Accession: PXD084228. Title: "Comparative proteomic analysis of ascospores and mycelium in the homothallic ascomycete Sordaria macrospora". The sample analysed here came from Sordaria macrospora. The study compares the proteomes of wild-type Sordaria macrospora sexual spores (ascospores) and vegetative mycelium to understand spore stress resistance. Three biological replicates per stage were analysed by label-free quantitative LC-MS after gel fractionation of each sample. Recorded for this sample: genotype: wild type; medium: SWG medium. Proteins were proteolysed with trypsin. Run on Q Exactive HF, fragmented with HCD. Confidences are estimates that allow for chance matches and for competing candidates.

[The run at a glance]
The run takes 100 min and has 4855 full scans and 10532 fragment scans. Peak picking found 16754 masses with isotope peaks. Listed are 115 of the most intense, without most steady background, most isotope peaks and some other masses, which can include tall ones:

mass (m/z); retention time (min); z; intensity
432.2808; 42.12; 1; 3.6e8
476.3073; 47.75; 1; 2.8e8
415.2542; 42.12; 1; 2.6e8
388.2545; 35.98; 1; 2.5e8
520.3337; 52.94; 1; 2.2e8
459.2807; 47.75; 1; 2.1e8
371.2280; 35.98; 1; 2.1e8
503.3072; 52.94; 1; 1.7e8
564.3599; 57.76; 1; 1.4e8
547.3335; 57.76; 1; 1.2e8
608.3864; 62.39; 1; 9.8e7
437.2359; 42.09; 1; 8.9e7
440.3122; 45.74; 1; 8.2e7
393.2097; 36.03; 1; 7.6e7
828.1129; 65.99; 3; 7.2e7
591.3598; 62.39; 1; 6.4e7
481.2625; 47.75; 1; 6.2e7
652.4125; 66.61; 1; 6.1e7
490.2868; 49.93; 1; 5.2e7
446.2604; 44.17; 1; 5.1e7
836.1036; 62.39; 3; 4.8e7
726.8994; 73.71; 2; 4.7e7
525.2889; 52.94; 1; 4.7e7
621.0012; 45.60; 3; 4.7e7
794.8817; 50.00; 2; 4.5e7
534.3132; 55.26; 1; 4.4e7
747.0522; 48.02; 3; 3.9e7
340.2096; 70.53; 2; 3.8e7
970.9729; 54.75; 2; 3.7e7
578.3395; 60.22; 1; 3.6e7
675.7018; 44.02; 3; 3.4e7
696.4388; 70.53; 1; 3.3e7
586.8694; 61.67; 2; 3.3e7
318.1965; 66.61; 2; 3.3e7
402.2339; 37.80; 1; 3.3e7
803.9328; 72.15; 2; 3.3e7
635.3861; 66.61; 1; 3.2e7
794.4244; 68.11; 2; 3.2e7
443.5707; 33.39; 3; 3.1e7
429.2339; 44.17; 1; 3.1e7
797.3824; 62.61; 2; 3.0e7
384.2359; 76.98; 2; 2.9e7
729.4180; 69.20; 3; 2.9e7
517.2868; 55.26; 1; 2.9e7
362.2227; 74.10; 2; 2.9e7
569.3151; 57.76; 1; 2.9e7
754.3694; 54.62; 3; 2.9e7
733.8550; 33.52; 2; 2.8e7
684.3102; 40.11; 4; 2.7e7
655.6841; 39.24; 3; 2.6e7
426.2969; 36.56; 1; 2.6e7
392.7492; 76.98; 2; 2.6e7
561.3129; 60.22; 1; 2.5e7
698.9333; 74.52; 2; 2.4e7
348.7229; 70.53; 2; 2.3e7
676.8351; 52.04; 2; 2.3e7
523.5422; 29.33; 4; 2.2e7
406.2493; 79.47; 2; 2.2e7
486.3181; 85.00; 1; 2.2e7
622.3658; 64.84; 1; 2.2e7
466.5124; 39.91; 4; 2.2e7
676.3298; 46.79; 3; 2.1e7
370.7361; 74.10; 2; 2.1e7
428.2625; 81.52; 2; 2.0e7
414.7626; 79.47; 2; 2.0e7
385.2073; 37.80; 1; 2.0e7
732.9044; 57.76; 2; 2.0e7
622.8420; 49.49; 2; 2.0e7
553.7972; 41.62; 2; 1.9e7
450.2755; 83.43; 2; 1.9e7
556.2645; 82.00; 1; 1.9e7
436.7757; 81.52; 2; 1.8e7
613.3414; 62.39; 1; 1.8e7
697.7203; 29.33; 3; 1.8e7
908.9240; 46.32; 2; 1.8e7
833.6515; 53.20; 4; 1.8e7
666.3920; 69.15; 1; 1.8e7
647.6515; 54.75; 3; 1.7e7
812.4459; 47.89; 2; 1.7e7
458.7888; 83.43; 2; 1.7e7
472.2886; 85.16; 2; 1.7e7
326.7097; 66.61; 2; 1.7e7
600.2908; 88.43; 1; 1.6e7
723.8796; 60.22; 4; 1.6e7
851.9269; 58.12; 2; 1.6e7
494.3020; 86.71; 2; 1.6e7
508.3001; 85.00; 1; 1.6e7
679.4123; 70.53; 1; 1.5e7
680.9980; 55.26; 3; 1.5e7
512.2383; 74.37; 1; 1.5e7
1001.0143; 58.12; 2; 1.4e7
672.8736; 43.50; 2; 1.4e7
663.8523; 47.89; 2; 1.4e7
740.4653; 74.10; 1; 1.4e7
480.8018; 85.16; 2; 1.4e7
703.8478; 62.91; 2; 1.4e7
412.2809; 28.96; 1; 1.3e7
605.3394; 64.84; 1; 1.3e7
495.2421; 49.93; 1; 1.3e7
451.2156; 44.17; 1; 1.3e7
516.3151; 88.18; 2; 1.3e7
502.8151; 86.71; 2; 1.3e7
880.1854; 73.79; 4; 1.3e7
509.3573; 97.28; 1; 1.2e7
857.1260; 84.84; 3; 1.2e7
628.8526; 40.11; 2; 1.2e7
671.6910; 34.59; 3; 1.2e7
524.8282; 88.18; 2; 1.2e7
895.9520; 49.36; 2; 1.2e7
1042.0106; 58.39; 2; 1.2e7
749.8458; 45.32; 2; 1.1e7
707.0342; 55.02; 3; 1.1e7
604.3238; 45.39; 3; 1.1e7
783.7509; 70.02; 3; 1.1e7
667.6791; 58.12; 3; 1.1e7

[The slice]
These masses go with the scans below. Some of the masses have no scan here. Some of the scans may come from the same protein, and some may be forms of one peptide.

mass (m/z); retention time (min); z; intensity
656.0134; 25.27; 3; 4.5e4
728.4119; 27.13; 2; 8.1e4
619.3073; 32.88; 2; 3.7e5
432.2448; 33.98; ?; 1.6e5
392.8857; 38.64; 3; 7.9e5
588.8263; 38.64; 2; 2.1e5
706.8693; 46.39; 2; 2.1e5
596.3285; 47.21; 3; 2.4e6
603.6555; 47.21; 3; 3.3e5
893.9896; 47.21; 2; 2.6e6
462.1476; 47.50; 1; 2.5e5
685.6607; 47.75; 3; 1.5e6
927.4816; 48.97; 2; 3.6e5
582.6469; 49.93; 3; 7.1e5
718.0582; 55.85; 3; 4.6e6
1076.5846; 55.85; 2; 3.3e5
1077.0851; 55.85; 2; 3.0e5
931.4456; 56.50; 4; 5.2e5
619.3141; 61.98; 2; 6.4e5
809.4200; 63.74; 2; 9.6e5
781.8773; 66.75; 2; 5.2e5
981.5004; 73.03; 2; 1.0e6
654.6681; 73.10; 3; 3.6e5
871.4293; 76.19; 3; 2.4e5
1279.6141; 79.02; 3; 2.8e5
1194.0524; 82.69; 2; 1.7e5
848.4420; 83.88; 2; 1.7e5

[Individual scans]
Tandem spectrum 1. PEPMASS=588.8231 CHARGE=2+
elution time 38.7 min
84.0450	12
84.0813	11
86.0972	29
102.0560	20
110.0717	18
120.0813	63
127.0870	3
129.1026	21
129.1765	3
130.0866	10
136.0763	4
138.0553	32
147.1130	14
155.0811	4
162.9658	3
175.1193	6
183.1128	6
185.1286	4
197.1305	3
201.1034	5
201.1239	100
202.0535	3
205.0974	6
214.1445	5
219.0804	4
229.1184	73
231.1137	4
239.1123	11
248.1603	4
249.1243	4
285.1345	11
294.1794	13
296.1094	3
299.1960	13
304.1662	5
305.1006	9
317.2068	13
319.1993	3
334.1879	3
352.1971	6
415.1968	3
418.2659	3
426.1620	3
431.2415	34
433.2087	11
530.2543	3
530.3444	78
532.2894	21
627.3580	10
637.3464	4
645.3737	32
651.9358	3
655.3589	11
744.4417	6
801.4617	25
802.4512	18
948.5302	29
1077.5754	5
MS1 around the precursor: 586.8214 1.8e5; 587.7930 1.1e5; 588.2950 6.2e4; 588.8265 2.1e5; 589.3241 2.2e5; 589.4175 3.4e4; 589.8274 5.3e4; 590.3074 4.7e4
Peak assignments: y1 147.1130, y2 294.1794, y3 431.2415, y4 532.2894, y5 645.3737, y6 744.4417, y7 801.4617, y8 948.5302, y9 1077.5754, b2 229.1184, b4 433.2087, y1-H2O 129.1026, y1-NH3 130.0866, b4-H2O 415.1968, a2 201.1239, int FG 205.0974, int TH 239.1123, int HF 285.1345, int FGV 304.1662, int LTH-H2O 334.1879, int LTH 352.1971, E-H2O immonium 84.0450, K-NH3 immonium 84.0813, L/I immonium 86.0972, E immonium 102.0560, H immonium 110.0717, F immonium 120.0813
Rank 1: VEFGVLTHFK 99%
Source protein: Valine--tRNA ligase, mitochondrial (SMACR_05409, A0A8S8ZMW2)

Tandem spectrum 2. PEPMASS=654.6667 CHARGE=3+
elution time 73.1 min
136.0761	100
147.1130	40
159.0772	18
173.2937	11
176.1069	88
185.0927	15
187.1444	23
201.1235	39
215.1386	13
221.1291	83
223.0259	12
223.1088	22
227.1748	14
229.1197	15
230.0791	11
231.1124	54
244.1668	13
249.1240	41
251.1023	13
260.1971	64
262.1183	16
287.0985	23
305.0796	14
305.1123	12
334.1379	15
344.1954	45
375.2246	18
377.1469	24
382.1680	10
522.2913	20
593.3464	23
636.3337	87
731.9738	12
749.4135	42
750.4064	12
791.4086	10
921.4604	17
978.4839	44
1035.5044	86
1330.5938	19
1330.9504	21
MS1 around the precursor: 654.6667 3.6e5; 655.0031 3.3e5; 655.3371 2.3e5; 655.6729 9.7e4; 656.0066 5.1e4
Peak assignments: y1 147.1130, y2 260.1971, y3 375.2246, y4 522.2913, y5 636.3337, y6 749.4135, y8 921.4604, y9 978.4839, y10 1035.5044, b2 249.1240, b2-H2O 231.1124, b3-H2O 344.1954, a2 221.1291, int TG 159.0772, int TL-CO 187.1444, int LS 201.1235, int TL 215.1386, int SY-CO 223.1088, int LL 227.1748, int DI 229.1197, int SY 251.1023, int NF 262.1183, int GGGD 287.0985, int NFD 377.1469, Y immonium 136.0761
Rank 1: FTLLSYTTGGGDINFDIK 99%
Source protein: Valine--tRNA ligase, mitochondrial (SMACR_05409, A0A8S8ZMW2)

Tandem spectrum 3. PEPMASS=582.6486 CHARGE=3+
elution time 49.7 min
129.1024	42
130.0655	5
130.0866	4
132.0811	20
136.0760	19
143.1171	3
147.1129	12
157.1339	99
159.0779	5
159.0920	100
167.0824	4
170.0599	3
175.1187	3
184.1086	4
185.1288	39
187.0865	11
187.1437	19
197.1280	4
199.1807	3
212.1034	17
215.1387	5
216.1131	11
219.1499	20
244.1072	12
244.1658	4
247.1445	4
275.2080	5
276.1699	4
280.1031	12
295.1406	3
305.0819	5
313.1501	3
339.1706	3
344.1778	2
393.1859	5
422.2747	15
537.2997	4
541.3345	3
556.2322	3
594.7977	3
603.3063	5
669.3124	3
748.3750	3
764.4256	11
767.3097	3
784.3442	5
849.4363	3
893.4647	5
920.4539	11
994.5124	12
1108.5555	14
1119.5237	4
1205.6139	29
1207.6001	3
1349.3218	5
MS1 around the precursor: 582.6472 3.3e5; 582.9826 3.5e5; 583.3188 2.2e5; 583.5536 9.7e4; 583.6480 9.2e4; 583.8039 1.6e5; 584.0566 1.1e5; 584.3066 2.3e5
Peak assignments: y1 147.1129, y2 275.2080, y3 422.2747, y4 537.2997, y6 764.4256, y7 893.4647, y8 994.5124, y9 1108.5555, y10 1205.6139, y10++ 603.3063, b2 185.1288, y1-H2O 129.1024, y1-NH3 130.0866, y10-NH3++ 594.7977, a2 157.1339, int PN-CO 184.1086, int PN 212.1034, int GW-CO 216.1131, int GW 244.1072, int FK 276.1699, int PNT-H2O 295.1406, int PNT 313.1501, int PNTEN 556.2322, int PNTENL 669.3124, W immonium 159.0920
Rank 1: AILGWPNTENLDFKK 99%
Source protein: Valine--tRNA ligase, mitochondrial (SMACR_05409, A0A8S8ZMW2)

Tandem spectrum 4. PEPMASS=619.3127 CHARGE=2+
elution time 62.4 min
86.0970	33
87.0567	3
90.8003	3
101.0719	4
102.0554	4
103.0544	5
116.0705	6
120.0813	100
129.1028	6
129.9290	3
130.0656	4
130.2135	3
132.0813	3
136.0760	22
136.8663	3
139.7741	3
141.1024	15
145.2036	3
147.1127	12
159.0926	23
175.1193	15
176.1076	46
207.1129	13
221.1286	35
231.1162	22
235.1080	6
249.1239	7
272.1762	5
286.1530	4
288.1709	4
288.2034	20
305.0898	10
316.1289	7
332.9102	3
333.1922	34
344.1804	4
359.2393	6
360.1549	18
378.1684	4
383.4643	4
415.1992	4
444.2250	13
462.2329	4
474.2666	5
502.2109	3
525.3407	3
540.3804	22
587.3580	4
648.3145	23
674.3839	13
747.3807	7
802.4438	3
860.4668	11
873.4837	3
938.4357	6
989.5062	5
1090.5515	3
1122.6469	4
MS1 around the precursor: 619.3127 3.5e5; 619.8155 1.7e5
Peak assignments: y1 147.1127, y2 333.1922, y3 462.2329, y4 648.3145, y5 747.3807, y6 860.4668, y7 989.5062, y8 1090.5515, b2 249.1239, b3 378.1684, y1-H2O 129.1028, y3-H2O 444.2250, b2-H2O 231.1162, b3-H2O 360.1549, a2 221.1286, int VW 286.1530, int WE 316.1289, int TEL 344.1804, int VWE 415.1992, int WEW 502.2109, L/I immonium 86.0970, E immonium 102.0554, F immonium 120.0813, W immonium 159.0926
Rank 1: FTELVWEWK 90%
Source protein: Valine--tRNA ligase, mitochondrial (SMACR_05409, A0A8S8ZMW2)

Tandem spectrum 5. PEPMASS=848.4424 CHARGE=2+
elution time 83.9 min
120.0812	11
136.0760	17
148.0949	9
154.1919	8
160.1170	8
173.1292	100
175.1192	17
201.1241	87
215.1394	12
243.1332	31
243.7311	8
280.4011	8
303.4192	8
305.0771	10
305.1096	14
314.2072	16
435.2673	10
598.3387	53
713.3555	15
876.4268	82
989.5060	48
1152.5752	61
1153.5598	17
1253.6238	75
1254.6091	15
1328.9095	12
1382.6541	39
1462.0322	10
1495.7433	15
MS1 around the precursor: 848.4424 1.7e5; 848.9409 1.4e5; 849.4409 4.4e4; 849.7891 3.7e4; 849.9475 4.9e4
Peak assignments: y1 175.1192, y3 435.2673, y4 598.3387, y5 713.3555, y6 876.4268, y7 989.5060, y8 1152.5752, y9 1253.6238, y10 1382.6541, y11 1495.7433, b2 201.1241, b3 314.2072, a2 173.1292, int LE-CO 215.1394, int LE 243.1332, F immonium 120.0812, Y immonium 136.0760
Rank 1: SLLETYIYDYFLR 99%
Source protein: SOM1 protein (SMACR_07653, A0A8S8ZEI5)

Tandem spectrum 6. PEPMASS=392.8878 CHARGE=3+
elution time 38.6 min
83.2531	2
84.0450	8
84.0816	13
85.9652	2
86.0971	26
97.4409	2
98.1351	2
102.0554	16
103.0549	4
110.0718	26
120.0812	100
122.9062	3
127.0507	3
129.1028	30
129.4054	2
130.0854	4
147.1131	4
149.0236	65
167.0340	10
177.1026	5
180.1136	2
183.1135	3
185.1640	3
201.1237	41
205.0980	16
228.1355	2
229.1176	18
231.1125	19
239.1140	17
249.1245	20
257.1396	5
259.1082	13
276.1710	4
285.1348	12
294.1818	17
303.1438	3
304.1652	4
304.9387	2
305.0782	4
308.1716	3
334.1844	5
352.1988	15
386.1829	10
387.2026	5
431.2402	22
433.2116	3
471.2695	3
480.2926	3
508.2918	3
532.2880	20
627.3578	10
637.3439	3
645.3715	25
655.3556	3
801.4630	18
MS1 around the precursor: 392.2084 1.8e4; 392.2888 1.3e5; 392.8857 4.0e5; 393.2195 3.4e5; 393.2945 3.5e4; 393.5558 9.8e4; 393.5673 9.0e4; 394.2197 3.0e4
Same neutral mass as scan 1, in a different charge state and at about the same time. Recurring here: that scan's b2, b4, y1, y2, y3, y4 and y7.
Peak assignments: y1 147.1131, y2 294.1818, y3 431.2402, y4 532.2880, y7 801.4630, b2 229.1176, b4 433.2116, y1-H2O 129.1028, y1-NH3 130.0854, y2-H2O 276.1710, b6-H2O 627.3578, a2 201.1237, int FG-CO 177.1026, int FG 205.0980, int TH 239.1140, int HF-CO 257.1396, int HF 285.1348, int FGV 304.1652, int LTH 352.1988, int THF 386.1829, E-H2O immonium 84.0450, K-NH3 immonium 84.0816, L/I immonium 86.0971, E immonium 102.0554, H immonium 110.0718, F immonium 120.0812
Rank 1: VEFGVLTHFK 99%
Source protein: Valine--tRNA ligase, mitochondrial (SMACR_05409, A0A8S8ZMW2)

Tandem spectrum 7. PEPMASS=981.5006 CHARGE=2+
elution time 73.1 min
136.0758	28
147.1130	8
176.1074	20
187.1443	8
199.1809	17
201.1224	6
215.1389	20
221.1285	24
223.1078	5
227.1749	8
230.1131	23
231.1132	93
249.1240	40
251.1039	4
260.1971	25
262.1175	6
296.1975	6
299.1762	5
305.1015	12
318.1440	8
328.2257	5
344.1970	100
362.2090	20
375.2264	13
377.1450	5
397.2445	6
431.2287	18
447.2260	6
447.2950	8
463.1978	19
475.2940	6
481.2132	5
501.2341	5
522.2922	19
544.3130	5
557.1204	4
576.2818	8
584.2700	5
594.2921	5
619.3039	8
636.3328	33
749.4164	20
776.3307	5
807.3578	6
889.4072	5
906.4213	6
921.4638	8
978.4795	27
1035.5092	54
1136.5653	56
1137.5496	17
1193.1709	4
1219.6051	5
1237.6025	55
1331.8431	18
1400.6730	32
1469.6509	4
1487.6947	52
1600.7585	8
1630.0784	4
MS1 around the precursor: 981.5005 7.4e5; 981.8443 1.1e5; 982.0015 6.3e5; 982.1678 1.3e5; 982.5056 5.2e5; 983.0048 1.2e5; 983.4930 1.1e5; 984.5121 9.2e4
Same neutral mass as scan 2, at another charge and at about the same time. Shared peaks include scan 2's y2, y3, y4, y5, y6, y8, y9 and y10.
Peak assignments: y1 147.1130, y2 260.1971, y3 375.2264, y4 522.2922, y5 636.3328, y6 749.4164, y8 921.4638, y9 978.4795, y10 1035.5092, y11 1136.5653, y12 1237.6025, y12++ 619.3039, y13 1400.6730, y14 1487.6947, y15 1600.7585, b2 249.1240, b3 362.2090, b4 475.2940, y12-H2O 1219.6051, b2-H2O 231.1132, b3-H2O 344.1970, b5-H2O 544.3130, a2 221.1285, a4 447.2950, int TL-CO 187.1443, int LL-CO 199.1809, int LS 201.1224, int TL 215.1389, int SY-CO 223.1078, int LL 227.1749, int SY 251.1039, int NF 262.1175, int TLL 328.2257, int NFD 377.1450, Y immonium 136.0758
Rank 1: FTLLSYTTGGGDINFDIK 99%
Source protein: Valine--tRNA ligase, mitochondrial (SMACR_05409, A0A8S8ZMW2)

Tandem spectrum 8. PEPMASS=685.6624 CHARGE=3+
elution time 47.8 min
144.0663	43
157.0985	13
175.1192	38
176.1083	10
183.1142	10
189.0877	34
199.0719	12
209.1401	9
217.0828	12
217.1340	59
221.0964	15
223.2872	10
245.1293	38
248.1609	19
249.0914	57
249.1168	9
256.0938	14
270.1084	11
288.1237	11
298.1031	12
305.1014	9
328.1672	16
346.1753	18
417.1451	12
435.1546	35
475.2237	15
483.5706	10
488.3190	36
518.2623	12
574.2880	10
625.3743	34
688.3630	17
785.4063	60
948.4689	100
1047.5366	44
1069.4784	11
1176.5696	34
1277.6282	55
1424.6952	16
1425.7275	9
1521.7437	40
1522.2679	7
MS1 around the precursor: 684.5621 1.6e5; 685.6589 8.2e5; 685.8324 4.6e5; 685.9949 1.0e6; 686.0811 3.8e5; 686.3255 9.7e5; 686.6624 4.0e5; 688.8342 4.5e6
Peak assignments: y1 175.1192, y4 488.3190, y5 625.3743, y6 785.4063, y7 948.4689, y8 1047.5366, y9 1176.5696, y10 1277.6282, y11 1424.6952, y12 1521.7437, b2 249.0914, b4 435.1546, b4-H2O 417.1451, a2 221.0964, int PF-CO 217.1340, int PF 245.1293, int PFT-H2O 328.1672, int PFT 346.1753, int PFTEV 574.2880
Rank 1: M(+15.99)TGEVPFTEVYC(+57.02)HSLIR 99%
Source protein: Valine--tRNA ligase, mitochondrial (SMACR_05409, A0A8S8ZMW2)

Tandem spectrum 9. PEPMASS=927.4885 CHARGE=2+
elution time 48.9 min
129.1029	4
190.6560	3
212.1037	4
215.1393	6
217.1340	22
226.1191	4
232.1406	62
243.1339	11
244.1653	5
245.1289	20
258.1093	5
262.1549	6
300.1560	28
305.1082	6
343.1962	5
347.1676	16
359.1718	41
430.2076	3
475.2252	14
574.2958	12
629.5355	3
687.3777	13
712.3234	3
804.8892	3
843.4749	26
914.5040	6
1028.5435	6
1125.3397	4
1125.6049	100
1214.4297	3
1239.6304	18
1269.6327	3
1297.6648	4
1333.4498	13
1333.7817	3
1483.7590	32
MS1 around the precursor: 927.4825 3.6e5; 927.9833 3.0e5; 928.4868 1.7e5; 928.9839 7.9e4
Peak assignments: y2 232.1406, y3 347.1676, y4 475.2252, y5 574.2958, y6 687.3777, y8 843.4749, y9 914.5040, y10 1028.5435, y11 1125.6049, y12 1239.6304, y14 1483.7590, b2 243.1339, b3 300.1560, b7-NH3 712.3234, a2 215.1393, int NP 212.1037, int PF-CO 217.1340, int GAP 226.1191, int PF 245.1289, int EGA 258.1093, int PFN 359.1718, int APFN 430.2076
Rank 1: LEGAPFNPNAGVIVQN(+0.98)GR 99%
Source protein: SOM1 protein (SMACR_07653, A0A8S8ZEI5)

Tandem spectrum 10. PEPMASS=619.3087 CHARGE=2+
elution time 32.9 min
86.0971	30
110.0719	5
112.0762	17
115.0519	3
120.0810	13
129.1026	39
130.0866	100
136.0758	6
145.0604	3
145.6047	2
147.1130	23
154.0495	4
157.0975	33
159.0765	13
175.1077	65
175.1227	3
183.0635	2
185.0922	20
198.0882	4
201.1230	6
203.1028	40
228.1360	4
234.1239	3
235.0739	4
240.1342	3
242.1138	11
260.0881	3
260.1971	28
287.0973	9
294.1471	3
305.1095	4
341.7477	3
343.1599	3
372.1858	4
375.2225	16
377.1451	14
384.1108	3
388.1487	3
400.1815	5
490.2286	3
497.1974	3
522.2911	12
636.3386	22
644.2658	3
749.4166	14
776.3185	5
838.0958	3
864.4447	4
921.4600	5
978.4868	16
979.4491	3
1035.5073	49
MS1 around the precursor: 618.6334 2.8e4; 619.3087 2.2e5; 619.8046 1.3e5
Relative to scan 2, the neutral mass is about 724.38 Da lighter. Shared peaks include scan 2's y2, y3, y4, y5, y6, y8, y9 and y10.
Peak assignments: y1 147.1130, y2 260.1971, y3 375.2225, y4 522.2911, y5 636.3386, y6 749.4166, y7 864.4447, y8 921.4600, y9 978.4868, y10 1035.5073, b2 203.1028, y1-H2O 129.1026, y1-NH3 130.0866, b2-H2O 185.0922, b3-H2O 242.1138, a2 175.1077, int TG 159.0765, int IN 228.1360, int GGGD 287.0973, int DIN 343.1599, int NFD 377.1451, int GDIN 400.1815, int DINF 490.2286, L/I immonium 86.0971, F immonium 120.0810
Rank 1: TTGGGDINFDIK 99%
Source protein: Valine--tRNA ligase, mitochondrial (SMACR_05409, A0A8S8ZMW2)

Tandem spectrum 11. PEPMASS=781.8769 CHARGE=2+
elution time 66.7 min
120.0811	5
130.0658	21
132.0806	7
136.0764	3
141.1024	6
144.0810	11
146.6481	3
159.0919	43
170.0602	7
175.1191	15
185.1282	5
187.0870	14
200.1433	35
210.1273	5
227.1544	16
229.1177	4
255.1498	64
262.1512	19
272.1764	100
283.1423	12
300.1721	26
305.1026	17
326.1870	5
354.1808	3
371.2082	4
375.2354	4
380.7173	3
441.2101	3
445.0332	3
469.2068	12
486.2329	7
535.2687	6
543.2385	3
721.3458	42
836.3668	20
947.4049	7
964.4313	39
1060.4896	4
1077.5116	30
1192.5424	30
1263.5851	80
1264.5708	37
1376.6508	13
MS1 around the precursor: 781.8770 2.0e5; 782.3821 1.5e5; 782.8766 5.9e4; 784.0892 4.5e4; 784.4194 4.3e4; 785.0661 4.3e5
Peak assignments: y1 175.1191, y2 262.1512, y3 375.2354, y4 535.2687, y5 721.3458, y6 836.3668, y7 964.4313, y8 1077.5116, y9 1192.5424, y10 1263.5851, y11 1376.6508, b2 300.1721, b3 371.2082, b4 486.2329, y7-NH3 947.4049, y8-NH3 1060.4896, a2 272.1764, int LA 185.1282, int DI 229.1177, W immonium 159.0919
Rank 1: WLADIQDWC(+57.02)ISR 99%
Source protein: Valine--tRNA ligase, mitochondrial (SMACR_05409, A0A8S8ZMW2)

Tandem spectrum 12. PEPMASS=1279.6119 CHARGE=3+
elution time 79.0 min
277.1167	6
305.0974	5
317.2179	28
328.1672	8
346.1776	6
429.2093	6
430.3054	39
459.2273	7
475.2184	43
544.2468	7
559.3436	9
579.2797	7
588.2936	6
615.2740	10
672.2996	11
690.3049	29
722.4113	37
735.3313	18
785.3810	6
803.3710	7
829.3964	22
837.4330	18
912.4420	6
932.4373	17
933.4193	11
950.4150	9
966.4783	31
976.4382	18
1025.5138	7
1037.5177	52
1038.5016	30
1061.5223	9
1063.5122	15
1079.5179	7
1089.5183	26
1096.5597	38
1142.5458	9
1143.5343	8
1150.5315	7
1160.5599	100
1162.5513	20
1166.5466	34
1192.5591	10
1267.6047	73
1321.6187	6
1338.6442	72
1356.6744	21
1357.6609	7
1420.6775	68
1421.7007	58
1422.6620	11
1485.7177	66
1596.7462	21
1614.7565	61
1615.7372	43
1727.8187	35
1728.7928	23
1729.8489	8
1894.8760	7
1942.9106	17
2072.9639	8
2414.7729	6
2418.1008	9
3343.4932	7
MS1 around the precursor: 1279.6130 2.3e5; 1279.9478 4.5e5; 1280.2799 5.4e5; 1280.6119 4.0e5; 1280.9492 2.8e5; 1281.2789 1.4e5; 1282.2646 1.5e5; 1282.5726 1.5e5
Peak assignments: y3 317.2179, y4 430.3054, y5 559.3436, y6 722.4113, y7 837.4330, y8 966.4783, y9 1037.5177, y10 1166.5466, y11 1267.6047, y12 1338.6442, y13 1485.7177, y14 1614.7565, y15 1727.8187, y17 1942.9106, b4 429.2093, b6 615.2740, b8 829.3964, b9 976.4382, b10 1089.5183, b11 1160.5599, b13 1420.6775, b17 1894.8760, y12-NH3 1321.6187, y14-H2O 1596.7462, y25-NH3++ 1422.6620, b9-CH4SO 912.4420, b11-CH4SO 1096.5597, b11-H2O 1142.5458, b11-NH3 1143.5343, b13-CH4SO 1356.6744, b30-CH4SO 3343.4932, a10 1061.5223, int FE 277.1167, int PTF-H2O 328.1672, int PTF 346.1776, int PTFE 475.2184, int PTFESQ 690.3049, int PYPTFE 735.3313
Rank 1: KQGDGETIM(+15.99)LAPYPTFESQLEFATEAEDYELGLK 99%
Source protein: Valine--tRNA ligase, mitochondrial (SMACR_05409, A0A8S8ZMW2)

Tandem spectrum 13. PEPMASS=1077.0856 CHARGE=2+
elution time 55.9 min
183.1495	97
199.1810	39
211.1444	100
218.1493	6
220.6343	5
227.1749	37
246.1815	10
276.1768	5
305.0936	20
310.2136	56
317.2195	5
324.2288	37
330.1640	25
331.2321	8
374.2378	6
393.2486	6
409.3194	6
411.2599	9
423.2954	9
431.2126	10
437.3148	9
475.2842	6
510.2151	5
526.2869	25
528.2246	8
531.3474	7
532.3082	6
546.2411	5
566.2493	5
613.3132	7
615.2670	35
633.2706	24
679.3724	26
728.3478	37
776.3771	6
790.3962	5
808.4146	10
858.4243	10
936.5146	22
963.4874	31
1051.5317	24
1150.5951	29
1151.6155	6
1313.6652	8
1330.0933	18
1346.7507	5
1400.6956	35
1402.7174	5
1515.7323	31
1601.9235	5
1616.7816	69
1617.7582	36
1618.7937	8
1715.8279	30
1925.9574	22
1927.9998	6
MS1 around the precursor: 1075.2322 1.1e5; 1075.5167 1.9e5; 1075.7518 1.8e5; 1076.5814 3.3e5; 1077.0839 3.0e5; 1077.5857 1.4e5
Peak assignments: y2 246.1815, y3 317.2195, y4 374.2378, y5 475.2842, y6 532.3082, y7 679.3724, y8 808.4146, y9 936.5146, y10 1051.5317, y11 1150.5951, y12 1313.6652, y13 1400.6956, y14 1515.7323, y15 1616.7816, y16 1715.8279, y16++ 858.4243, y18 1925.9574, y18++ 963.4874, b2 227.1749, b3 324.2288, b4 437.3148, y8-H2O 790.3962, a2 199.1810, int LP-CO 183.1495, int LP 211.1444, int PIV 310.2136, int PIVT 411.2599, int LPIV 423.2954, int PIVTD 526.2869, int PIVTDS 613.3132
Rank 1: LLPIVTDSYVDKEFGTGAVK selected as M+1 99%
Source protein: Valine--tRNA ligase, mitochondrial (SMACR_05409, A0A8S8ZMW2)

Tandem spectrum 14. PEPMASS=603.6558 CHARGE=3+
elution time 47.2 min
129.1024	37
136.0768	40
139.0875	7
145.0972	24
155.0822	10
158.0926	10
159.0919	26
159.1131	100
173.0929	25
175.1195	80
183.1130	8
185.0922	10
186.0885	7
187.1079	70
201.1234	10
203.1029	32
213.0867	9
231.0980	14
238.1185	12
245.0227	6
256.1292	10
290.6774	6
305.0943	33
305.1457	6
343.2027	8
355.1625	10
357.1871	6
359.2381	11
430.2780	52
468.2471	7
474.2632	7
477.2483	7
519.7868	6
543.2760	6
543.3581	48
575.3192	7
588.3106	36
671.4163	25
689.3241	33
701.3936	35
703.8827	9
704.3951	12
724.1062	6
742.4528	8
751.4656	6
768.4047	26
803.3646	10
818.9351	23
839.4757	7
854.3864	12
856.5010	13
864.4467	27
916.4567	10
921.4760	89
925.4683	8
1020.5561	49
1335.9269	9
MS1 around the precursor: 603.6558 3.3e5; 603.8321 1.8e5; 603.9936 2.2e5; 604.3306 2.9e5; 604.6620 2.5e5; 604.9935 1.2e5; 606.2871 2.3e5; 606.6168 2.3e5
Peak assignments: no assignments
Rank 1: no confident match

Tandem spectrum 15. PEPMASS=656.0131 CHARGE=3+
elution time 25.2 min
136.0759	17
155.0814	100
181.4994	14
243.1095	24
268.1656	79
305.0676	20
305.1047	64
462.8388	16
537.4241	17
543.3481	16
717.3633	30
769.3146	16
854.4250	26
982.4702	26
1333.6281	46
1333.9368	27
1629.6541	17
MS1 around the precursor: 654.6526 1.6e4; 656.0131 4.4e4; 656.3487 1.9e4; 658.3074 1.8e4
Peak assignments: y6 717.3633, y7 854.4250, b2 155.0814, b3 268.1656, int NQ 243.1095, Y immonium 136.0759
Rank 1: GPLIVNQYVQHNQTQAR 90%
Source protein: SOM1 protein (SMACR_07653, A0A8S8ZEI5)

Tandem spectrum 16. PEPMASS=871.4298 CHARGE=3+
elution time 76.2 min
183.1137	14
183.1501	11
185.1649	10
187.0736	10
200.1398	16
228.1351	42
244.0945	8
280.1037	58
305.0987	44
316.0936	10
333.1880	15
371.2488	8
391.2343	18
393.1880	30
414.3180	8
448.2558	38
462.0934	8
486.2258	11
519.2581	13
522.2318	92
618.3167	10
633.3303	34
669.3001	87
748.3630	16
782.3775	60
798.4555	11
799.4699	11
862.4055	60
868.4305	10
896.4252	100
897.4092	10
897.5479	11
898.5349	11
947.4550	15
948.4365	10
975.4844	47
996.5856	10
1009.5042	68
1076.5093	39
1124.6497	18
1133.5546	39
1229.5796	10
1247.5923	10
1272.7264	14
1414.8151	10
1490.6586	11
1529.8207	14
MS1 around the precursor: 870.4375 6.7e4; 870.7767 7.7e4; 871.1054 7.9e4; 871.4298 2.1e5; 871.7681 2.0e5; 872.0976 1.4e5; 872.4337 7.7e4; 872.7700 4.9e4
Peak assignments: y3 391.2343, y4 448.2558, y6 633.3303, y7 748.3630, y8 862.4055, y9 975.4844, y11 1133.5546, y12 1247.5923, b2 280.1037, b3 393.1880, b4 522.2318, b5 669.3001, b6 782.3775, b7 896.4252, b8 1009.5042, y12-H2O 1229.5796, a7 868.4305, int NL-CO 200.1398, int NL 228.1351, int NE 244.0945
Rank 1: (+27.99)-HNLEFINILNENGTLNDNAGPFK 80%
Source protein: Valine--tRNA ligase, mitochondrial (SMACR_05409, A0A8S8ZMW2), if the peptide is right

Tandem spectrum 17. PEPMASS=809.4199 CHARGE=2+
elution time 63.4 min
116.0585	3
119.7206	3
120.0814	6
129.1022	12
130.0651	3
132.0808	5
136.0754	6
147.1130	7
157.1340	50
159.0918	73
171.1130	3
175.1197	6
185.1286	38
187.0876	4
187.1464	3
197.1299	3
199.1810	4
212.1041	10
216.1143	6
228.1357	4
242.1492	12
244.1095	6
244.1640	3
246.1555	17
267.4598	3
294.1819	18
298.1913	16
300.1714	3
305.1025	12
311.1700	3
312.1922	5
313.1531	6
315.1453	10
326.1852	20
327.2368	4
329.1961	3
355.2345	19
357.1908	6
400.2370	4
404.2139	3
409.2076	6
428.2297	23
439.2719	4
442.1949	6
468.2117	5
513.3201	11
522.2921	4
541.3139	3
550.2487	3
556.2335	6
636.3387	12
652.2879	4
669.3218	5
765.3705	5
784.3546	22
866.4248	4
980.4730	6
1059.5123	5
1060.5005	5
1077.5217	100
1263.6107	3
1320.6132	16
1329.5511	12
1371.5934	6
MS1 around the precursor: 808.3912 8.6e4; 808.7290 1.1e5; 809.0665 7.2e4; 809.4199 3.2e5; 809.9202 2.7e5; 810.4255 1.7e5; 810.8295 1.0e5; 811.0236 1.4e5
Against scan 3, this peptide measures about 128.10 Da lighter. Recurring here: scan 3's b2 and y1. Shifted by that mass: that scan's y3 to 294.1819 (y2 here), y4 to 409.2076 (y3 here), y6 to 636.3387 (y5 here), y7 to 765.3705 (y6 here), y8 to 866.4248 (y7 here).
Peak assignments: y1 147.1130, y2 294.1819, y3 409.2076, y4 522.2921, y5 636.3387, y6 765.3705, y7 866.4248, y8 980.4730, y9 1077.5217, y10 1263.6107, y11 1320.6132, b2 185.1286, b4 355.2345, b5 541.3139, y1-H2O 129.1022, y9-H2O 1059.5123, y9-NH3 1060.5005, a2 157.1340, a4 327.2368, a5 513.3201, int LG 171.1130, int PN 212.1041, int GW-CO 216.1143, int NL 228.1357, int GW 244.1095, int PNT 313.1531, int LGW 357.1908, int PNTE 442.1949, int PNTEN 556.2335, int PNTENL 669.3218, F immonium 120.0814, W immonium 159.0918
Rank 1: AILGWPNTENLDFK 99%
Source protein: Valine--tRNA ligase, mitochondrial (SMACR_05409, A0A8S8ZMW2)

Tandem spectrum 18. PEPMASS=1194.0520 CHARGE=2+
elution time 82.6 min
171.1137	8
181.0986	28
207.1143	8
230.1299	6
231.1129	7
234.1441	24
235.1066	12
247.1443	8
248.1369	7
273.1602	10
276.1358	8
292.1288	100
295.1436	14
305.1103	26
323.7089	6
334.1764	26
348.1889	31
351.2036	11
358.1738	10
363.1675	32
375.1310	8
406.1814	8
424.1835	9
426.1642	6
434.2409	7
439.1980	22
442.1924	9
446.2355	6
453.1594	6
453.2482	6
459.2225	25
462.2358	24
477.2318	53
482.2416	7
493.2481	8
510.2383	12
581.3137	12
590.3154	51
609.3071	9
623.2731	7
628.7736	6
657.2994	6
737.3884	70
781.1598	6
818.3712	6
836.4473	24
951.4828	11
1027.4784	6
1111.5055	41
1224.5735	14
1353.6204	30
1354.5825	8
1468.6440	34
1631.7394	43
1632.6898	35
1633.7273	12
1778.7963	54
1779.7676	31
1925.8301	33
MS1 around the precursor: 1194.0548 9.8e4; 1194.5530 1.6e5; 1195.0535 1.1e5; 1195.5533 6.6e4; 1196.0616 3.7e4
Peak assignments: y2 234.1441, y3 348.1889, y4 477.2318, y5 590.3154, y6 737.3884, y7 836.4473, y8 951.4828, y9 1111.5055, y10 1224.5735, y11 1353.6204, y12 1468.6440, y13 1631.7394, y14 1778.7963, y15 1925.8301, y16++ 1027.4784, b2 171.1137, b3 334.1764, b4 462.2358, b5 609.3071, y4-H2O 459.2225, b13-H2O 1632.6898, b14-H2O 1779.7676, a4 434.2409, int AY-CO 207.1143, int AY 235.1066, int VF 247.1443, int QF 276.1358, int YQ 292.1288, int FF 295.1436, int AYQ 363.1675, int C(+57.02)DV 375.1310, int FYD 426.1642, int YQF 439.1980, int AYQF 510.2383
Rank 1: VAYQFFYDELC(+57.02)DVFIENSK 99%
Source protein: Valine--tRNA ligase, mitochondrial (SMACR_05409, A0A8S8ZMW2)

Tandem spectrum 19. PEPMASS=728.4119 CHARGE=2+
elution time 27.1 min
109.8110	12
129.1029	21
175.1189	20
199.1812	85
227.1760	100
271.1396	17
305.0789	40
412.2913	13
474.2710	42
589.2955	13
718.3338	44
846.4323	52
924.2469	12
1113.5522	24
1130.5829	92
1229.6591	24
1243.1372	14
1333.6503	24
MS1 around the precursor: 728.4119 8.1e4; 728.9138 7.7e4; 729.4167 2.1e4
Peak assignments: y1 175.1189, y4 474.2710, y5 589.2955, y6 718.3338, y7 846.4323, y10 1130.5829, y11 1229.6591, b2 227.1760, y10-NH3 1113.5522, a2 199.1812, int VGN 271.1396
Rank 1: LLVGNLKEDEVAR 99%
Source protein: Valine--tRNA ligase, mitochondrial (SMACR_05409, A0A8S8ZMW2)

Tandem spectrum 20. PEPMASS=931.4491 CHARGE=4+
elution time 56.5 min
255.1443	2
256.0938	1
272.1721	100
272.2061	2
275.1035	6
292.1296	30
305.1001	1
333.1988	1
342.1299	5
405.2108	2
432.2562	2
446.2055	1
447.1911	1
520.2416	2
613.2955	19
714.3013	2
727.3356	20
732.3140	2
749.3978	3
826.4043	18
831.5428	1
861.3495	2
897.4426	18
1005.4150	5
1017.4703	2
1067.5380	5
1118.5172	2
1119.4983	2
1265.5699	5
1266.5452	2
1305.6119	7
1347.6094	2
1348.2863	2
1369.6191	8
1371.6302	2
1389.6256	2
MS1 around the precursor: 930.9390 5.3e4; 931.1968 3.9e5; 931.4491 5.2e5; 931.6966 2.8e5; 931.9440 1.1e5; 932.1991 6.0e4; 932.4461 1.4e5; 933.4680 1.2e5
Peak assignments: y2 272.1721, y5 613.2955, y6 727.3356, y7 826.4043, y8 897.4426, y10 1067.5380, b2 292.1296, b3 405.2108, b4 520.2416, b11 1265.5699, y2-NH3 255.1443, b2-NH3 275.1035, b9-H2O 1005.4150, b10-NH3 1119.4983, b12-NH3 1347.6094, int PED 342.1299
Rank 1: YQIDGSEETIEVATTRPETM(+15.99)LGDTGIAVNPEDPR selected as M+2 90%
Source protein: Valine--tRNA ligase, mitochondrial (SMACR_05409, A0A8S8ZMW2)

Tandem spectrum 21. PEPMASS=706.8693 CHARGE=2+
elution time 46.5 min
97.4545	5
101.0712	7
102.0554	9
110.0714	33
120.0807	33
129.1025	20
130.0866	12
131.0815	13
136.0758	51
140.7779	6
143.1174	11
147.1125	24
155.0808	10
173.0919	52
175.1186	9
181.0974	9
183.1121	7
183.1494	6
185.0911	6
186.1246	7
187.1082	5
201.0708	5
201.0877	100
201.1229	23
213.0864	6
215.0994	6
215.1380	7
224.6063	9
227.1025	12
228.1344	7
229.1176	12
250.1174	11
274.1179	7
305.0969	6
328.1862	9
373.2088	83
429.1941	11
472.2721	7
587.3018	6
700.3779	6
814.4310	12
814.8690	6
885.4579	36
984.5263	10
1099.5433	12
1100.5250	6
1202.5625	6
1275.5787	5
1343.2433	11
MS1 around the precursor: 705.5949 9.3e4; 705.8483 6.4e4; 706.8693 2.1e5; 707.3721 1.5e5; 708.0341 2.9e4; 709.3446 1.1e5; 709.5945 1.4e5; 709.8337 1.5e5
Peak assignments: y1 147.1125, y3 373.2088, y4 472.2721, y5 587.3018, y6 700.3779, y7 814.4310, y8 885.4579, y9 984.5263, y10 1099.5433, b2 201.0877, b4 429.1941, y1-H2O 129.1025, y1-NH3 130.0866, a2 173.0919, int LD-CO 201.1229, int DV 215.0994, int PE 227.1025, int NL 228.1344, int LD 229.1176, int LDV 328.1862, E immonium 102.0554
Rank 1: AELDVANLS(+27.99)VPEK 90%
Source protein: Valine--tRNA ligase, mitochondrial (SMACR_05409, A0A8S8ZMW2)

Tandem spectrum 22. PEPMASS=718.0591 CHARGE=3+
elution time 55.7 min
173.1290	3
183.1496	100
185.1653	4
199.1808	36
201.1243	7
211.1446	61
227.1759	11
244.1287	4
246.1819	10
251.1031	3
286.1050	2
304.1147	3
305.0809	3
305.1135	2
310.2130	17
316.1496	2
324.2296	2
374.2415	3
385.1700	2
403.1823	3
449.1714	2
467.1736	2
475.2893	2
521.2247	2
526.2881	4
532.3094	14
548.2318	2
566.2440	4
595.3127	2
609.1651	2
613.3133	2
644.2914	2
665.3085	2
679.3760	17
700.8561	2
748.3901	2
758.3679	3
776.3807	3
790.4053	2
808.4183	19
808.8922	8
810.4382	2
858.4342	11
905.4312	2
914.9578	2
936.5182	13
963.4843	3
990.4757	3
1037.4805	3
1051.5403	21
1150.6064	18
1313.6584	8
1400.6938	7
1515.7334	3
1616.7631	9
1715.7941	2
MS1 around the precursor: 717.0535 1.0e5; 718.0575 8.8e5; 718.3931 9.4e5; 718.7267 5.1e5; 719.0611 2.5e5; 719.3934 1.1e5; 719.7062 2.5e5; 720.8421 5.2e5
Peak assignments: y2 246.1819, y4 374.2415, y5 475.2893, y6 532.3094, y7 679.3760, y8 808.4183, y9 936.5182, y10 1051.5403, y11 1150.6064, y12 1313.6584, y13 1400.6938, y13++ 700.8561, y14 1515.7334, y14++ 758.3679, y15 1616.7631, y15++ 808.8922, y16++ 858.4342, y17++ 914.9578, y18++ 963.4843, b2 227.1759, b3 324.2296, y8-H2O 790.4053, a2 199.1808, int VT-CO 173.1290, int LP-CO 183.1496, int VT 201.1243, int LP 211.1446, int DK 244.1287, int SY 251.1031, int TDS-H2O 286.1050, int TDS 304.1147, int PIV 310.2130, int VTD 316.1496, int VTDS 403.1823, int TDSY 467.1736, int PIVTD 526.2881
Rank 1: LLPIVTDSYVDKEFGTGAVK 99%
Source protein: Valine--tRNA ligase, mitochondrial (SMACR_05409, A0A8S8ZMW2)

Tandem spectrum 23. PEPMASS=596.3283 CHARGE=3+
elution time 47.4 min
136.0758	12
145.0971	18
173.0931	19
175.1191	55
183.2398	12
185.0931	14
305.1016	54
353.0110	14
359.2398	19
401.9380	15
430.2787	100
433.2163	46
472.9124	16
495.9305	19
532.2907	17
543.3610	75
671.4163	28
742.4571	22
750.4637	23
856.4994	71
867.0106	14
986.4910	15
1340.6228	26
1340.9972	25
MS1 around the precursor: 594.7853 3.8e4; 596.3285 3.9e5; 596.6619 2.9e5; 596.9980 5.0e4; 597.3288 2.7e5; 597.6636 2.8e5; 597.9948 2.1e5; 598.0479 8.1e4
Peak assignments: y1 175.1191, y3 359.2398, y4 430.2787, y5 543.3610, y6 671.4163, y7 742.4571, y8 856.4994, b2 173.0931, a2 145.0971
Rank 1: ATTEGSLATVNAQIAAIR 90%
Source protein: Valine--tRNA ligase, mitochondrial (SMACR_05409, A0A8S8ZMW2)

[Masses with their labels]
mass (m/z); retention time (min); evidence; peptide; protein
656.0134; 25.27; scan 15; GPLIVNQYVQHNQTQAR; SOM1 protein (A0A8S8ZEI5)
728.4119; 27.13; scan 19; LLVGNLKEDEVAR; Valine--tRNA ligase, mitochondrial (A0A8S8ZMW2)
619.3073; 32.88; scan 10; TTGGGDINFDIK; Valine--tRNA ligase, mitochondrial (A0A8S8ZMW2)
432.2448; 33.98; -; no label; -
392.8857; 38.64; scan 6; VEFGVLTHFK; Valine--tRNA ligase, mitochondrial (A0A8S8ZMW2)
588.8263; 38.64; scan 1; VEFGVLTHFK; Valine--tRNA ligase, mitochondrial (A0A8S8ZMW2)
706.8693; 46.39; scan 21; AELDVANLS(+27.99)VPEK; Valine--tRNA ligase, mitochondrial (A0A8S8ZMW2)
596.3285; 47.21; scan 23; ATTEGSLATVNAQIAAIR; Valine--tRNA ligase, mitochondrial (A0A8S8ZMW2)
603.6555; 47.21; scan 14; no label; -
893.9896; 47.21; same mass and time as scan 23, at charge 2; ATTEGSLATVNAQIAAIR; Valine--tRNA ligase, mitochondrial (A0A8S8ZMW2)
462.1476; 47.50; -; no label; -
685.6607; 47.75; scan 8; M(+15.99)TGEVPFTEVYC(+57.02)HSLIR; Valine--tRNA ligase, mitochondrial (A0A8S8ZMW2)
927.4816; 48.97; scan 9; LEGAPFNPNAGVIVQN(+0.98)GR; SOM1 protein (A0A8S8ZEI5)
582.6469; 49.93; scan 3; AILGWPNTENLDFKK; Valine--tRNA ligase, mitochondrial (A0A8S8ZMW2)
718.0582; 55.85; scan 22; LLPIVTDSYVDKEFGTGAVK; Valine--tRNA ligase, mitochondrial (A0A8S8ZMW2)
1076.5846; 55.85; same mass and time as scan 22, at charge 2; LLPIVTDSYVDKEFGTGAVK; Valine--tRNA ligase, mitochondrial (A0A8S8ZMW2)
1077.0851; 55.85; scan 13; LLPIVTDSYVDKEFGTGAVK selected as M+1; Valine--tRNA ligase, mitochondrial (A0A8S8ZMW2)
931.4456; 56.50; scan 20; YQIDGSEETIEVATTRPETM(+15.99)LGDTGIAVNPEDPR selected as M+2; Valine--tRNA ligase, mitochondrial (A0A8S8ZMW2)
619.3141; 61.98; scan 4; FTELVWEWK; Valine--tRNA ligase, mitochondrial (A0A8S8ZMW2)
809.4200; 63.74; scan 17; AILGWPNTENLDFK; Valine--tRNA ligase, mitochondrial (A0A8S8ZMW2)
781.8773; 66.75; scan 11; WLADIQDWC(+57.02)ISR; Valine--tRNA ligase, mitochondrial (A0A8S8ZMW2)
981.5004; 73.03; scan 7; FTLLSYTTGGGDINFDIK; Valine--tRNA ligase, mitochondrial (A0A8S8ZMW2)
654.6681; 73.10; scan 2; FTLLSYTTGGGDINFDIK; Valine--tRNA ligase, mitochondrial (A0A8S8ZMW2)
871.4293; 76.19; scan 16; (+27.99)-HNLEFINILNENGTLNDNAGPFK (uncertain); Valine--tRNA ligase, mitochondrial (A0A8S8ZMW2), if the peptide is right
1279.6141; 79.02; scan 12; KQGDGETIM(+15.99)LAPYPTFESQLEFATEAEDYELGLK; Valine--tRNA ligase, mitochondrial (A0A8S8ZMW2)
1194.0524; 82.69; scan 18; VAYQFFYDELC(+57.02)DVFIENSK; Valine--tRNA ligase, mitochondrial (A0A8S8ZMW2)
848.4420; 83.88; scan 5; SLLETYIYDYFLR; SOM1 protein (A0A8S8ZEI5)

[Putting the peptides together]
- Scans 1, 2, 3, 4, 6, 7, 8, 10, 11, 12, 13, 17, 18, 19, 20, 21, 22 and 23: 15 peptides of Valine--tRNA ligase, mitochondrial (SMACR_05409, A0A8S8ZMW2). These scans cover residues 240-248, 338-381, 398-417, 538-549, 621-635, 663-679, 712-724, 747-764, 795-807, 835-853, 900-933 and 957-974 of its 1086 residues. Scan 16 may belong here too.
- Scans 5, 9 and 15: 3 peptides of SOM1 protein (SMACR_07653, A0A8S8ZEI5). These scans cover residues 66-78, 165-181 and 278-295 of its 839 residues.